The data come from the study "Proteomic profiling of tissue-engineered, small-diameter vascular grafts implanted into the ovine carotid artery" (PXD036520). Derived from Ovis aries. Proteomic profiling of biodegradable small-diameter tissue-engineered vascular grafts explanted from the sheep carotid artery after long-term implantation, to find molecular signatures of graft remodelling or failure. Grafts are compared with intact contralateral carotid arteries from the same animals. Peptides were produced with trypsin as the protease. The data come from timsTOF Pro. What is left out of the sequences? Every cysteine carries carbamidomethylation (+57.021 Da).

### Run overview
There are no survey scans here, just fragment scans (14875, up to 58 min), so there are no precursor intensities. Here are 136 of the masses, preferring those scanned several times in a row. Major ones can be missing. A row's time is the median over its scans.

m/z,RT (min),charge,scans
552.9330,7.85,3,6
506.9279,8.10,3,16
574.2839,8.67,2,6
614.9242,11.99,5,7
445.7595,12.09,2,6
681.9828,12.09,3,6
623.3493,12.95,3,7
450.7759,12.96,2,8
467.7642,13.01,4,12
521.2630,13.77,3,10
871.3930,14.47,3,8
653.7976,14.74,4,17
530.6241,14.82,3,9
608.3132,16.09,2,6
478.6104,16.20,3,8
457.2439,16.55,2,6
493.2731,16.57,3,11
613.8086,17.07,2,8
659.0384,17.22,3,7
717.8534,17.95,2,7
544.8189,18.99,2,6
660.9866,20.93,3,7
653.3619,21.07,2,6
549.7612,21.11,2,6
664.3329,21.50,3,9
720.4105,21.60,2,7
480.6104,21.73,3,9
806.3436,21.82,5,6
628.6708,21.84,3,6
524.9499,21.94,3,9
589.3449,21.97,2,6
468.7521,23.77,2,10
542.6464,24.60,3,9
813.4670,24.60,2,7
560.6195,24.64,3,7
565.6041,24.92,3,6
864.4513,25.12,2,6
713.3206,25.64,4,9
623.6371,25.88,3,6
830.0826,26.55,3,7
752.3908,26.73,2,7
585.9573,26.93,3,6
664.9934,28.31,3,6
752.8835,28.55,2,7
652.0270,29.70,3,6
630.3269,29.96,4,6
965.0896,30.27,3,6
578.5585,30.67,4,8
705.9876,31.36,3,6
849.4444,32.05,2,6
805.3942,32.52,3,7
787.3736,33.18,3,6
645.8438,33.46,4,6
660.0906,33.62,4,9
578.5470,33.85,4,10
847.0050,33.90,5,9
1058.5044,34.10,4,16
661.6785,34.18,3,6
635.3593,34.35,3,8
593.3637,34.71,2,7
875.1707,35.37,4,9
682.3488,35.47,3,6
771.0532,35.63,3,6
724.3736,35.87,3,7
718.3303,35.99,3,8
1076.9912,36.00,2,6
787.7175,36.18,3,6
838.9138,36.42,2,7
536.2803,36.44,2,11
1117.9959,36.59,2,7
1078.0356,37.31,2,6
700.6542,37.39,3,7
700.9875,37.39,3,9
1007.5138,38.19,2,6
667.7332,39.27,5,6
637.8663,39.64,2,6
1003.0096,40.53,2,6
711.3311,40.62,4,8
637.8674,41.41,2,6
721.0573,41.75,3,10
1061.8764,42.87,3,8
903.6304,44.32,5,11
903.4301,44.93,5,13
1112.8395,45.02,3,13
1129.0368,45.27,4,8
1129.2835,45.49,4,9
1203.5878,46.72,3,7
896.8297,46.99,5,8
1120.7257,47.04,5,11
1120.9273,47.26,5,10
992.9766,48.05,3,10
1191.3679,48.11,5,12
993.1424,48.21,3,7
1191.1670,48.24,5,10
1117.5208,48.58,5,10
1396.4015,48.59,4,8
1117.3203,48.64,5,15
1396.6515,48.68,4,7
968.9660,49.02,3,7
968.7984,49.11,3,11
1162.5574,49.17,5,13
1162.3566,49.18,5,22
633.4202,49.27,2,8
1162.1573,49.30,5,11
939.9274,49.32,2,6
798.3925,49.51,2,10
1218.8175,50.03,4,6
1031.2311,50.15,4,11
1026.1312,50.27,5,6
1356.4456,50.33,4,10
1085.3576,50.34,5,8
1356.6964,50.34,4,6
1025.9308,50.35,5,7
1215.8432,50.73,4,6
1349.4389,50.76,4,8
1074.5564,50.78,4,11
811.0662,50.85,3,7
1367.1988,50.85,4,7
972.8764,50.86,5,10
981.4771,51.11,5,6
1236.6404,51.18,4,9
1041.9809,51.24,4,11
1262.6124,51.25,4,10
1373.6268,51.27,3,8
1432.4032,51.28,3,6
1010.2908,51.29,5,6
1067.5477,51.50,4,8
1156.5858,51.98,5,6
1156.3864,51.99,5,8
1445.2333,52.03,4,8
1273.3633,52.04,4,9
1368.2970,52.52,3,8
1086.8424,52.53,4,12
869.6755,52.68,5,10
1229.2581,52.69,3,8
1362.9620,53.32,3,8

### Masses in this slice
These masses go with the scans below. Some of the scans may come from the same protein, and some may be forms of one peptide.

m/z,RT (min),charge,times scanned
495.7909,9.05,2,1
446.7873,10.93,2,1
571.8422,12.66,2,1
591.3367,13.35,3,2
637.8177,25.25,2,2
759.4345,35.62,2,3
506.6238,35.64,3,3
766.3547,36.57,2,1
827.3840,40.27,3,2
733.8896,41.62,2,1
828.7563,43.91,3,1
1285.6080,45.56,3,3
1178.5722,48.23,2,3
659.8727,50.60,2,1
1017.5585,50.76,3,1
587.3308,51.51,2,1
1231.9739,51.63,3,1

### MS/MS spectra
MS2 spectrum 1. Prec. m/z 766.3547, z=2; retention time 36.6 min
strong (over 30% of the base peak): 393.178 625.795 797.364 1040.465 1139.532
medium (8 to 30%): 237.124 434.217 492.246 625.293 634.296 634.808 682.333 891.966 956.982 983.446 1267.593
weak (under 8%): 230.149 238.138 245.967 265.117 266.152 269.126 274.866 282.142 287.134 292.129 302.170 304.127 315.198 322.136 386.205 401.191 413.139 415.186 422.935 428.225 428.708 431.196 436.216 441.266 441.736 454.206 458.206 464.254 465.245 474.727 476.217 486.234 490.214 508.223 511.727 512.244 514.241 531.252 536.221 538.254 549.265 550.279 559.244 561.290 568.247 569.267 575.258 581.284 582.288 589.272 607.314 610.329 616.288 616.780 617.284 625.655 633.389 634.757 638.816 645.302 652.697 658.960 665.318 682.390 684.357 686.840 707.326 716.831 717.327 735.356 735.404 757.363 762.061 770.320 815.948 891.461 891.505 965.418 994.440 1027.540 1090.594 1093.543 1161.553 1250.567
Fragment ions:
- 237.124: a_2+
- 265.117: b_2+
- 292.129: int YQ
- 393.178: b_3+
- 434.217: y_3+
- 458.206: int VGWD
- 464.254: a_4+
- 492.246: b_4+
- 508.223: int TFCV
- 511.727: y_8-H2O++
- 531.252: b_5-H2O+
- 549.265: b_5+
- 581.284: y_4+
- 625.293: y_10-H2O++
- 625.795: y_10-NH3++
- 634.296: y_10++
- 665.318: y_5-NH3+
- 682.333: y_5+
- 707.326: y_11-NH3++
- 717.327: b_6-H2O+
- 735.356: b_6+
- 757.363: p-H2O++
- 797.364: y_6+
- 965.418: y_7-H2O+
- 983.446: y_7+
- 1040.465: y_8+
- 1139.532: y_9+
- 1250.567: y_10-NH3+
- 1267.593: y_10+
Leading candidate: TYQVGWDTFCVR
Match confidence: confident

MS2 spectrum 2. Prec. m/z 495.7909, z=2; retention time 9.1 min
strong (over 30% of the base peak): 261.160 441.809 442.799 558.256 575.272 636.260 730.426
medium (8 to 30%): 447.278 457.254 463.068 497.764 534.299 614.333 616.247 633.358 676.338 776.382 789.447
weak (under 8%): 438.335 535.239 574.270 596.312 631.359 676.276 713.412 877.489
Fragment ions:
- 261.160: b_2+
- 534.299: y_5+
- 730.426: y_7+
- 877.489: y_8+
Leading candidate: IFVPSKGSR
Match confidence: confident

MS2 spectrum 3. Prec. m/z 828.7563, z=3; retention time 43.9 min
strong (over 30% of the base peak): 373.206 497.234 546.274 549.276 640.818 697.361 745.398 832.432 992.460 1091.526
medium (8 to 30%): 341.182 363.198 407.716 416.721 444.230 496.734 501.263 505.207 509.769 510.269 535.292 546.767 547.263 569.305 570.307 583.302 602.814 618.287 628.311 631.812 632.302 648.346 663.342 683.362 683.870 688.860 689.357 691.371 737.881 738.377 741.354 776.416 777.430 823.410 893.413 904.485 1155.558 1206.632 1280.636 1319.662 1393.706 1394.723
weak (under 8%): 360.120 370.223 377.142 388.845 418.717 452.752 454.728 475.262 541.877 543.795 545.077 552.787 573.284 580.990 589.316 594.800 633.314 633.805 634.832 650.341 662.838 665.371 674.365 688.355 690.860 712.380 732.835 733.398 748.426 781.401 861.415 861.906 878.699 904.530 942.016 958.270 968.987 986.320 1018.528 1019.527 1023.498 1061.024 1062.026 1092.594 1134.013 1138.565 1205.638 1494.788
Fragment ions:
- 363.198: y_3+
- 373.206: y_6++
- 377.142: int NFD
- 407.716: y_7-H2O++
- 416.721: y_7++
- 444.230: b_8-NH3++
- 452.752: b_8++
- 496.734: y_8++
- 501.263: b_9-NH3++
- 505.207: int QNFD
- 509.769: b_9++
- 510.269: b_9++ M+1
- 535.292: b_5+
- 546.274: y_9++
- 549.276: y_4+
- 583.302: b_10++
- 602.814: y_10++
- 631.812: b_11-H2O++
- 632.302: b_11-NH3++
- 640.818: b_11++
- 648.346: y_5+
- 663.342: b_6+
- 688.355: b_12-H2O++
- 688.860: b_12-H2O++ M+1
- 689.357: b_12-H2O++ M+2
- 697.361: b_12++
- 737.881: b_13-H2O++
- 738.377: b_13-NH3++
- 745.398: y_6+
- 776.416: b_7+
- 832.432: y_7+
- 861.415: b_15-H2O++
- 861.906: b_15-NH3++
- 904.485: b_8+
- 992.460: y_8+
- 1018.528: b_9+
- 1019.527: b_9+ M+1
- 1091.526: y_9+
- 1155.558: b_20++
- 1280.636: b_11+
- 1319.662: y_11+
- 1393.706: b_12+
Leading candidate: KSATFQIQNFDIVCSPVWTSR
Match confidence: fairly confident

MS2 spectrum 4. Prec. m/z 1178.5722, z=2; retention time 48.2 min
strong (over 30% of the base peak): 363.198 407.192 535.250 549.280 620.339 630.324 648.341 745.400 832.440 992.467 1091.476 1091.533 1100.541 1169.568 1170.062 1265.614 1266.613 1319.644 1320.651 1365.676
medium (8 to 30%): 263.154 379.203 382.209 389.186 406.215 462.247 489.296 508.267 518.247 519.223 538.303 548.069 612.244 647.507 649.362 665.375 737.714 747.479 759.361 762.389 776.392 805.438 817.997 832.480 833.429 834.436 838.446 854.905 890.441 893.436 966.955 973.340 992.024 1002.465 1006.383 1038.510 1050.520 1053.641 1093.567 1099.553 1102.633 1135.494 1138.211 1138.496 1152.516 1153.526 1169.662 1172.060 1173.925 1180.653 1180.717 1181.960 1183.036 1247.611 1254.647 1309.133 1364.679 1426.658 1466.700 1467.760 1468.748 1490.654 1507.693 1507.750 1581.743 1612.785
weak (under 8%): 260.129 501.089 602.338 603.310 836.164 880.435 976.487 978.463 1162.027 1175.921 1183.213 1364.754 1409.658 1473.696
Compared with scan 3, this peptide measures about 128.12 Da lighter. Recurring here: scan 3's y_3+, y_4+, y_6+, y_7+, y_8+, y_9+ and y_11+. Moved by the same mass: that scan's b_11+ to 1152.516 (b_10+ here), b_12+ to 1265.614 (b_11+ here).
Fragment ions:
- 260.129: b_3+
- 363.198: y_3+
- 389.186: b_4-H2O+
- 407.192: b_4+
- 535.250: b_5+
- 549.280: y_4+
- 620.339: a_6+
- 630.324: b_6-H2O+
- 648.341: b_6+
- 745.400: y_6+
- 759.361: b_7-NH3+
- 776.392: b_7+
- 832.440: y_7+
- 854.905: y_14++
- 890.441: b_8+
- 966.955: y_16-NH3++
- 992.467: y_8+
- 1091.533: y_9+
- 1099.553: y_18++
- 1135.494: b_10-NH3+
- 1152.516: b_10+
- 1169.568: p-H2O++
- 1170.062: p-NH3++
- 1247.611: b_11-H2O+
- 1265.614: b_11+
- 1266.613: b_11+ M+1
- 1319.644: y_11+
- 1364.679: b_12+
- 1466.700: y_12+
- 1507.693: b_13-NH3+
Leading candidate: SATFQIQNFDIVCSPVWTSR
Match confidence: confident

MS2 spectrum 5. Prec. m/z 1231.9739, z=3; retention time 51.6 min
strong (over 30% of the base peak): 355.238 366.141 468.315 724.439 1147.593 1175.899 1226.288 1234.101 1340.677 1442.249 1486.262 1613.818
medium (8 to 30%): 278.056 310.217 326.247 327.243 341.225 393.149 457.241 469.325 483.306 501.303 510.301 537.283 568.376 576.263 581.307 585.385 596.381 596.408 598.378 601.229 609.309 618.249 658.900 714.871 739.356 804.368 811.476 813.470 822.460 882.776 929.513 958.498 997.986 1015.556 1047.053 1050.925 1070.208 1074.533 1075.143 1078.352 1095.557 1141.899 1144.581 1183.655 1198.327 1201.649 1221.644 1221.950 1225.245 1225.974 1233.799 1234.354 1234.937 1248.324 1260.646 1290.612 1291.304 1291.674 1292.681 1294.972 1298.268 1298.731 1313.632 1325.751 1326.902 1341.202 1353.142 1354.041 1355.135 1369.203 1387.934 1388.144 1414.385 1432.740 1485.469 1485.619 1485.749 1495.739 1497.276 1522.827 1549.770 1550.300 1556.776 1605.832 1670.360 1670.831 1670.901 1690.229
Fragment ions:
- 326.247: int LVI
- 327.243: a_4+
- 355.238: b_4+
- 457.241: int IQQS
- 468.315: b_5+
- 596.381: b_6+
- 714.871: y_13++
- 724.439: b_7+
- 811.476: b_8+
- 1015.556: b_10+
- 1074.533: y_20++
- 1183.655: b_12-H2O+
- 1201.649: b_12+
- 1225.974: p-H2O+++
- 1226.288: p-NH3+++
- 1442.249: y_27++
- 1485.749: y_28++
- 1486.262: y_28++ M+1
- 1549.770: y_29++
- 1613.818: y_30++
- 1670.360: y_31++
Leading candidate: AALVIQQSGFSVFVVGVADVDYNELANIASKPSER
Match confidence: fairly confident

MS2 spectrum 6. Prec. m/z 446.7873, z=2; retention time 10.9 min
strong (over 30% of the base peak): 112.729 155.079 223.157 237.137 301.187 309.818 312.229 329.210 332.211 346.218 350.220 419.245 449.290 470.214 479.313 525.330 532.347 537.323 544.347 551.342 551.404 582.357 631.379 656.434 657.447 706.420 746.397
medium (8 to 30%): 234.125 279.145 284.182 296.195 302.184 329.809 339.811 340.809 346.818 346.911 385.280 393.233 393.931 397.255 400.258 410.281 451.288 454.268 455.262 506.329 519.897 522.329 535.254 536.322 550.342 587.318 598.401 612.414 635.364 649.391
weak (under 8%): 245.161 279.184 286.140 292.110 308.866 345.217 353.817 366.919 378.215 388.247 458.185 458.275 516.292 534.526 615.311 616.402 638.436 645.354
Fragment ions:
- 237.137: b_2+
- 312.229: int IVV
- 332.211: b_3-H2O+
- 345.217: y_3+
- 350.220: b_3+
- 388.247: y_7-H2O++
- 397.255: y_7++
- 449.290: b_4+
- 525.330: y_5-H2O+
- 638.436: y_6-H2O+
- 649.391: b_6+
- 656.434: y_6+
Leading candidate: VHIVVTPK
Match confidence: fairly confident

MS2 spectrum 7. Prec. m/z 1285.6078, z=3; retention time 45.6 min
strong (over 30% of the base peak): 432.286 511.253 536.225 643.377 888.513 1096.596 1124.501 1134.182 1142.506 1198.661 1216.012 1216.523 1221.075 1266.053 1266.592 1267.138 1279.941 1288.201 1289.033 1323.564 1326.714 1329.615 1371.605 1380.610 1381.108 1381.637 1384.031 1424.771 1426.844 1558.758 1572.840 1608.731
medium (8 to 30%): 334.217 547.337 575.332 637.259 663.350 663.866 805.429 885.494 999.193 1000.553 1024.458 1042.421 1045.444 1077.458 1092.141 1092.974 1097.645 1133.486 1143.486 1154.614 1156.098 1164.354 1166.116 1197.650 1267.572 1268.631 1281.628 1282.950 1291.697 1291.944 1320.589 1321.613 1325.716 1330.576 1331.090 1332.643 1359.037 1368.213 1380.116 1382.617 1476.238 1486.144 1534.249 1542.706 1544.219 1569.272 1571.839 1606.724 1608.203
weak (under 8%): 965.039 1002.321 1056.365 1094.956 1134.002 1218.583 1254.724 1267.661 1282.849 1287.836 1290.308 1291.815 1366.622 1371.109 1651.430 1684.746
Fragment ions:
- 432.286: y_4+
- 511.253: int PNLEG
- 643.377: y_7+
- 663.350: y_13++
- 885.494: y_9+
- 1042.421: b_19++
- 1092.974: b_20++
- 1096.596: y_11+
- 1133.486: b_21-H2O++
- 1142.506: b_21++
- 1197.650: y_12+
- 1216.012: b_22++
- 1266.592: y_35+++
- 1267.138: y_24++
- 1279.941: p-NH3+++
- 1320.589: b_24-H2O++
- 1325.716: y_13+
- 1371.109: b_25-H2O++
- 1371.605: b_25-NH3++
- 1380.116: b_25++
- 1380.610: b_25++ M+1
- 1381.108: b_25++ M+2
- 1424.771: y_14+
- 1571.839: y_15+
- 1606.724: b_29++
Leading candidate: GSETSHCFTDLSPETDYGVTVFVQTPNLEGPGVSVK
Match confidence: fairly confident

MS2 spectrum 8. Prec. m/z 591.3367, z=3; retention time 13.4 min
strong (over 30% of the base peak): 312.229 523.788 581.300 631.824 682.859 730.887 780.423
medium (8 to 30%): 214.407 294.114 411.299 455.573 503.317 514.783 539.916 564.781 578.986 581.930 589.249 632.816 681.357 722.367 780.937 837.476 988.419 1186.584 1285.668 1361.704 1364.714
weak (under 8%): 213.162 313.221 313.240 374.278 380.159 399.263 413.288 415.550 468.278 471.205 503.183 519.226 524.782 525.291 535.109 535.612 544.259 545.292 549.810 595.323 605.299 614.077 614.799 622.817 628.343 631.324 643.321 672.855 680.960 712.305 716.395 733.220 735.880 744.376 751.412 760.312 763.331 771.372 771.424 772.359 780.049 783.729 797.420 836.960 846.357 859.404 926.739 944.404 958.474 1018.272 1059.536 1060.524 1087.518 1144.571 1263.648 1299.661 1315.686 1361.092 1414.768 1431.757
Fragment ions:
- 213.162: b_2+
- 312.229: b_3+
- 374.278: y_3+
- 399.263: int VVVT
- 411.299: b_4+
- 503.317: y_4+
- 514.783: y_9-H2O++
- 523.788: y_9++
- 581.300: y_10++
- 622.817: y_11-H2O++
- 631.824: y_11++
- 672.855: y_12-NH3++
- 681.357: y_12++
- 722.367: y_13-NH3++
- 730.887: y_13++
- 771.424: y_14-H2O++
- 780.423: y_14++
- 836.960: y_15++
- 1144.571: y_10-NH3+
- 1361.704: y_12+
Leading candidate: VLVVVTDGRSQDEVKK
Match confidence: confident

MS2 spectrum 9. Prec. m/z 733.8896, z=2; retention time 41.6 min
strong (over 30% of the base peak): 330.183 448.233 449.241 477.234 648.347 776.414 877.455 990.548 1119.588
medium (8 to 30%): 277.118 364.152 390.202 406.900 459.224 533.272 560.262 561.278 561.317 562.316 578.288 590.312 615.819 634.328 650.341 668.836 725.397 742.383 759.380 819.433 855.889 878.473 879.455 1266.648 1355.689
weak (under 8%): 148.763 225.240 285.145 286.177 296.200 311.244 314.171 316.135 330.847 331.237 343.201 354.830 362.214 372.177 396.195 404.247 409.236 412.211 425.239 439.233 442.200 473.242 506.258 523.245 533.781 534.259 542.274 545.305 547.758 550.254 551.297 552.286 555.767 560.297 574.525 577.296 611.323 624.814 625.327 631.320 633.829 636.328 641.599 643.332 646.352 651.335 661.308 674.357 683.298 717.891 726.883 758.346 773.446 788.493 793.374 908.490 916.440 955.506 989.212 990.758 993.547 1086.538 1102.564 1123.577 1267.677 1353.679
Fragment ions:
- 277.118: int FE
- 330.183: b_3-H2O+
- 364.152: int SFE
- 390.202: int FEL
- 439.233: y_7++
- 448.233: y_3+
- 449.241: a_4+
- 459.224: b_4-H2O+
- 477.234: b_4+
- 551.297: y_9-H2O++
- 560.297: y_9++
- 561.317: y_4+
- 590.312: b_5+
- 624.814: y_10-H2O++
- 625.327: y_10-NH3++
- 631.320: y_5-NH3+
- 633.829: y_10++
- 648.347: y_5+
- 668.836: y_11-NH3++
- 759.380: y_6-NH3+
- 776.414: y_6+
- 819.433: b_7+
- 877.455: y_7+
- 990.548: y_8+
- 1102.564: y_9-NH3+
- 1119.588: y_9+
- 1266.648: y_10+
- 1353.679: y_11+
Leading candidate: ISFELTQSICLR
Match confidence: confident

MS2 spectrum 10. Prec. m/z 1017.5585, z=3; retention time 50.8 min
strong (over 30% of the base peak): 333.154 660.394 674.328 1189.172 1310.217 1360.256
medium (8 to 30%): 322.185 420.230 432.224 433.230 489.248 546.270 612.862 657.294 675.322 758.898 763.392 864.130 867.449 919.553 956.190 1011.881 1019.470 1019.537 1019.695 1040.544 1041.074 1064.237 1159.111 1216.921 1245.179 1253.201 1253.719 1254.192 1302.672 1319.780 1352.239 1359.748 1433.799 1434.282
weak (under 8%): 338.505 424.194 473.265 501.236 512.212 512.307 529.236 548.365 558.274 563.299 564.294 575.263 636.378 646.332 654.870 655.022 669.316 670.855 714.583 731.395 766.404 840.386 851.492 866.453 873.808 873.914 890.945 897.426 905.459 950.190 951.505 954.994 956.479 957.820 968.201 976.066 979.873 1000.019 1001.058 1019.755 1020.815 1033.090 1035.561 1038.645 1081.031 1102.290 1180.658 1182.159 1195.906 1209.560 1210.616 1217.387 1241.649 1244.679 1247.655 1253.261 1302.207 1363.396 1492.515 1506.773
Fragment ions:
- 322.185: y_2+
- 333.154: b_3+
- 432.224: b_4+
- 489.248: int FVNQ
- 529.236: b_5-NH3+
- 546.270: b_5+
- 548.365: y_4+
- 646.332: a_6+
- 657.294: b_6-NH3+
- 660.394: y_11++
- 674.328: b_6+
- 866.453: b_16++
- 954.994: b_18-NH3++
- 976.066: y_17++
- 1011.881: p-NH3+++
- 1038.645: y_8+
- 1180.658: y_21-NH3++
- 1189.172: y_21++
- 1244.679: y_22-NH3++
- 1245.179: y_22-NH3++ M+1
- 1253.201: y_22++
- 1310.217: y_23++
- 1319.780: y_11+
- 1359.748: y_24++
- 1360.256: y_24++ M+1
Leading candidate: NAFVNQPTVELHPNGLPPSYTIILLFR
Match confidence: fairly confident

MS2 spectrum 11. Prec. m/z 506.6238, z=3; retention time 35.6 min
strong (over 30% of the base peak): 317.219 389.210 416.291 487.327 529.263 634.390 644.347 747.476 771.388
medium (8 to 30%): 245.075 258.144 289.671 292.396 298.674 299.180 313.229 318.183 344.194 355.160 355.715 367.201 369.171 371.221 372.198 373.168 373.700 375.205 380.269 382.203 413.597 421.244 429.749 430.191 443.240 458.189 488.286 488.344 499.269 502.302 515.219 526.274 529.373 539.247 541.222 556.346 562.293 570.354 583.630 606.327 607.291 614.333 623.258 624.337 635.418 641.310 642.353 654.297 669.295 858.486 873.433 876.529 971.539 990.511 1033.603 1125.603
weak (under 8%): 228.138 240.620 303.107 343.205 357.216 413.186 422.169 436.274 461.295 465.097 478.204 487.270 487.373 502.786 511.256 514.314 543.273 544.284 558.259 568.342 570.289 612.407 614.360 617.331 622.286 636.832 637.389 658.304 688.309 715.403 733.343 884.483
Fragment ions:
- 228.138: int AVG
- 317.219: y_3+
- 318.183: int FAV
- 357.216: b_3+
- 375.205: int FAVG
- 416.291: y_4+
- 487.327: y_5+
- 543.273: b_5+
- 624.337: b_6-H2O+
- 634.390: y_6+
- 642.353: b_6+
- 747.476: y_7+
- 771.388: b_7+
- 876.529: y_8+
- 884.483: b_8+
Leading candidate: LKDEGVELFAVGIK
Match confidence: confident

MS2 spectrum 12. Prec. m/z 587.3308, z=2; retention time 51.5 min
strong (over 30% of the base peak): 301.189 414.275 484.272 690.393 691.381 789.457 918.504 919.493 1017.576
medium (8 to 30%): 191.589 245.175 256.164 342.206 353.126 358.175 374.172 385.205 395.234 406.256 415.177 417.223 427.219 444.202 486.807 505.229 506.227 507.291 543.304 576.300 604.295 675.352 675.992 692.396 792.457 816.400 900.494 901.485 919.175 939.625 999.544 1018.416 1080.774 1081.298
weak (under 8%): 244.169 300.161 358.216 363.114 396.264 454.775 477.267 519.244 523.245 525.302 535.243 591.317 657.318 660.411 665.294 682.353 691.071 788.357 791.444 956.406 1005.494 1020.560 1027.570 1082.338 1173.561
Fragment ions:
- 244.169: y_2+
- 256.164: b_2+
- 301.189: y_3+
- 385.205: b_3+
- 395.234: y_7++
- 396.264: y_4-H2O+
- 414.275: y_4+
- 484.272: b_4+
- 525.302: y_5-H2O+
- 543.304: y_5+
- 690.393: y_6+
- 789.457: y_7+
- 900.494: y_8-H2O+
- 901.485: y_8-NH3+
- 918.504: y_8+
- 999.544: y_9-H2O+
- 1017.576: y_9+
- 1027.570: b_9+
Leading candidate: [+43.0058]-IVEVFEIGPK
Match confidence: fairly confident

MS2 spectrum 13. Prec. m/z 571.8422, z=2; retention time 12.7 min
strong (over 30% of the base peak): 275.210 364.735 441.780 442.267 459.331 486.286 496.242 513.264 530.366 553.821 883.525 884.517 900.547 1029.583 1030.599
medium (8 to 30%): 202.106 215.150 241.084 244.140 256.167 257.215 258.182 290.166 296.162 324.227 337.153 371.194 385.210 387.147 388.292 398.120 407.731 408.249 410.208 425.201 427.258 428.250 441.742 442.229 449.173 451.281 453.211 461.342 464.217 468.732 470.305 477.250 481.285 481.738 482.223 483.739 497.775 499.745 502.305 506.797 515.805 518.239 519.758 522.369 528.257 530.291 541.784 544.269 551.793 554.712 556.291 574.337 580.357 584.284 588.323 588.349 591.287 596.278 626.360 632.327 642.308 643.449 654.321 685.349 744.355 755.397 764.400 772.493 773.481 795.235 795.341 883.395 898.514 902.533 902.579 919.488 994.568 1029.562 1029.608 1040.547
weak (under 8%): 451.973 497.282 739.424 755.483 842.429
Fragment ions:
- 256.167: int LAA
- 258.182: y_2-NH3+
- 275.210: y_2+
- 371.194: b_3+
- 385.210: int ELAA
- 388.292: y_3+
- 441.780: y_8-H2O++
- 442.229: int QELA
- 442.267: y_8-NH3++
- 459.331: y_4+
- 482.223: b_4-H2O+
- 506.797: y_9-NH3++
- 530.366: y_5+
- 643.449: y_6+
- 755.397: b_7+
- 772.493: y_7+
- 883.525: y_8-NH3+
- 900.547: y_8+
- 1029.583: y_9+
Leading candidate: IEQELAAIKK
Match confidence: confident

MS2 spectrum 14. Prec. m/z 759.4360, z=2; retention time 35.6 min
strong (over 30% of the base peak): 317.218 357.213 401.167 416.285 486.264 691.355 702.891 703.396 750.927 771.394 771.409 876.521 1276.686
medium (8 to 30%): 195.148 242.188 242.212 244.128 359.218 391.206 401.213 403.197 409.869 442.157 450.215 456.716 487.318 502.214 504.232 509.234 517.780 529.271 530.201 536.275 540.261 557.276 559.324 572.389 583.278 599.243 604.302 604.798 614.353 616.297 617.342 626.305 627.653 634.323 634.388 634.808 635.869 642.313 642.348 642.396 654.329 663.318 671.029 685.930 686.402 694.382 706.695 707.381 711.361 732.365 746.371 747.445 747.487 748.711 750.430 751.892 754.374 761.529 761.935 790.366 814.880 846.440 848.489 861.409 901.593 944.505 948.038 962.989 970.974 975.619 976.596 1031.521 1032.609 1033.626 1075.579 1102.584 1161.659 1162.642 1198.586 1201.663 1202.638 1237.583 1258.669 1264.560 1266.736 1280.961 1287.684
The same neutral mass as scan 11, in a different charge state and at about the same time. Recurring here: that scan's b_6+, b_7+, y_3+, y_4+, y_5+, y_6+, y_7+ and y_8+.
Fragment ions:
- 242.188: b_2+
- 317.218: y_3+
- 357.213: b_3+
- 401.167: int DEGV
- 416.285: y_4+
- 486.264: b_4+
- 487.318: y_5+
- 614.353: a_6+
- 634.388: y_6+
- 642.348: b_6+
- 694.382: y_13-NH3++
- 702.891: y_13++
- 703.396: y_13++ M+1
- 747.487: y_7+
- 750.430: p-H2O++
- 750.927: p-NH3++
- 754.374: b_7-NH3+
- 771.394: b_7+
- 876.521: y_8+
- 1031.521: b_9+
- 1032.609: y_10+
- 1102.584: b_10+
- 1161.659: y_11+
- 1201.663: b_11+
- 1258.669: b_12+
- 1276.686: y_12+
Leading candidate: LKDEGVELFAVGIK
Match confidence: confident

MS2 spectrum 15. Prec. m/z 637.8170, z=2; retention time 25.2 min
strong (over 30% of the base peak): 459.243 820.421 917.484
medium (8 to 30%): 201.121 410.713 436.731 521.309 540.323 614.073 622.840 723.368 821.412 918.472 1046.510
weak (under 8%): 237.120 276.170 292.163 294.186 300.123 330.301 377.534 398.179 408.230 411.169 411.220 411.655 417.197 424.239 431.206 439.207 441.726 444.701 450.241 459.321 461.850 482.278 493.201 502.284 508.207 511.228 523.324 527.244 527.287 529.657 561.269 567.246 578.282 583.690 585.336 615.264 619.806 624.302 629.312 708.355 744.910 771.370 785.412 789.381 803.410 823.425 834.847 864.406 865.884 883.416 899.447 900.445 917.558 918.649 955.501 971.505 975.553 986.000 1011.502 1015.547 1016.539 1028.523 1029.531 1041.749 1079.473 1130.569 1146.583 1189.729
Fragment ions:
- 201.121: a_2+
- 276.170: y_2-H2O+
- 294.186: y_2+
- 408.230: y_3+
- 410.713: y_7++
- 450.241: y_8-H2O++
- 459.243: y_8++
- 521.309: y_4+
- 527.244: int PSDLN
- 624.302: int PPSDLN
- 629.312: p-NH3++
- 723.368: y_6+
- 820.421: y_7+
- 899.447: y_8-H2O+
- 900.445: y_8-NH3+
- 917.484: y_8+
- 1028.523: y_9-H2O+
- 1046.510: y_9+
Leading candidate: EVEPPSDLNFK
Match confidence: confident

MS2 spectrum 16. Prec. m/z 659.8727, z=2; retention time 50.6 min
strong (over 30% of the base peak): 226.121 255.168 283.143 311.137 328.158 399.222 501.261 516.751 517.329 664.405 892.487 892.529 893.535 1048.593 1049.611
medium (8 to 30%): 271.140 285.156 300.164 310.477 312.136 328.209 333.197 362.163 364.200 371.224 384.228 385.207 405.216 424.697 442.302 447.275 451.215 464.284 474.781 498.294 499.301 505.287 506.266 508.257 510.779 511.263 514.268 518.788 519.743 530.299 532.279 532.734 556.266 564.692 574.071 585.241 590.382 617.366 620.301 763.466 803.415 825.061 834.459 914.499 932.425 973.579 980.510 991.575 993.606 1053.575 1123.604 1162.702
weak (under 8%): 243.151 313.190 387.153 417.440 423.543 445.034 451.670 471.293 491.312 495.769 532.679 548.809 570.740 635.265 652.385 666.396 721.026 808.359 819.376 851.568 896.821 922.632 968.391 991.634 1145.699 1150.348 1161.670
Fragment ions:
- 271.140: b_2+
- 300.164: a_3+
- 311.137: b_3-NH3+
- 328.158: b_3+
- 371.224: int SLGI
- 385.207: int GVEV
- 399.222: int IGVE
- 517.329: y_5+
- 556.266: b_5+
- 664.405: y_6+
- 763.466: y_7+
- 973.579: y_9-H2O+
- 991.575: y_9+
- 1048.593: y_10+
- 1161.670: y_11+
Leading candidate: [+43.0058]-NIGVEVFSLGIK
Match confidence: fairly confident

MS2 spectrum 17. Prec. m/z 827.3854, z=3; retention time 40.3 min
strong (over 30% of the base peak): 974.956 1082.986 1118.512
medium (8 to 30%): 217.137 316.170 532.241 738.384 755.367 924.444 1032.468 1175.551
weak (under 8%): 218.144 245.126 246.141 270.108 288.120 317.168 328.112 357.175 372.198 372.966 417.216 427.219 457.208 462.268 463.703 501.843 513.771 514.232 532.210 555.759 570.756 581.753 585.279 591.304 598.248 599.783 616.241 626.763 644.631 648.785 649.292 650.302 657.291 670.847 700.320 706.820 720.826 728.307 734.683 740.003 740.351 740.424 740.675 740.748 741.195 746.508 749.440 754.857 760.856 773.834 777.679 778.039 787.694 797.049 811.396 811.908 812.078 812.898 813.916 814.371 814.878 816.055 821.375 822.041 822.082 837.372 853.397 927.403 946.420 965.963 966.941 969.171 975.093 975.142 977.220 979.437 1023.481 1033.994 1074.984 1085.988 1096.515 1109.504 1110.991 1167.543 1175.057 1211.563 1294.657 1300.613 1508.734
Fragment ions:
- 217.137: a_2+
- 245.126: y_2-NH3+
- 270.108: int ATD-H2O
- 288.120: int ATD
- 316.170: b_3+
- 328.112: int DPD
- 417.216: b_4+
- 462.268: y_4+
- 514.232: b_5-H2O+
- 532.241: b_5+
- 581.753: b_11-H2O++
- 591.304: y_5+
- 649.292: int PDDIHA
- 738.384: y_6+
- 754.857: y_13++
- 811.396: y_14++
- 814.371: b_15++
- 814.878: b_15++ M+1
- 821.375: p-H2O+++
- 853.397: y_7+
- 924.444: y_8+
- 965.963: y_17-H2O++
- 974.956: y_17++
- 1023.481: y_18-H2O++
- 1032.468: y_18++
- 1082.986: y_19++
- 1109.504: b_10+
- 1118.512: y_20++
- 1175.057: y_21++
- 1300.613: y_11+
- 1508.734: y_13+
Leading candidate: MIATDPDDIHAYNVADFESLSR
Match confidence: confident

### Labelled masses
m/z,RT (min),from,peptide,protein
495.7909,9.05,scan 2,IFVPSKGSR,COL12A1
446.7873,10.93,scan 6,VHIVVTPK,COL12A1
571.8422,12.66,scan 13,IEQELAAIKK,COL12A1
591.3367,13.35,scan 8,VLVVVTDGRSQDEVKK,COL12A1
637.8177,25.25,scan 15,EVEPPSDLNFK,COL12A1
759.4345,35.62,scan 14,LKDEGVELFAVGIK,COL12A1
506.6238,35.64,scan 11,LKDEGVELFAVGIK,COL12A1
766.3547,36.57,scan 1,TYQVGWDTFCVR,COL12A1
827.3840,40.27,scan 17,MIATDPDDIHAYNVADFESLSR,COL12A1
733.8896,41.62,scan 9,ISFELTQSICLR,COL12A1
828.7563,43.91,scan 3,KSATFQIQNFDIVCSPVWTSR,COL12A1
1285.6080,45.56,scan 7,GSETSHCFTDLSPETDYGVTVFVQTPNLEGPGVSVK,COL12A1
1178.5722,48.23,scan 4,SATFQIQNFDIVCSPVWTSR,COL12A1
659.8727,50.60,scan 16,[+43.0058]-NIGVEVFSLGIK,COL12A1
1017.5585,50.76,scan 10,NAFVNQPTVELHPNGLPPSYTIILLFR,COL12A1
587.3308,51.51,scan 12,[+43.0058]-IVEVFEIGPK,COL12A1
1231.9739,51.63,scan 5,AALVIQQSGFSVFVVGVADVDYNELANIASKPSER,COL12A1

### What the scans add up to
- Scans 1, 2, 3, 4, 5, 6, 7, 8, 9, 10, 11, 12, 13, 14, 15, 16 and 17: 16 peptides of Collagen type XII alpha 1 chain (COL12A1, A0AC11BEF1). These scans cover residues 24-34, 266-277, 530-538, 608-629, 1225-1234, 1323-1336, 1345-1366, 2214-2225, 2254-2289, 2430-2480, 2560-2586, 2653-2660 and 2699-2719 of its 3120 residues.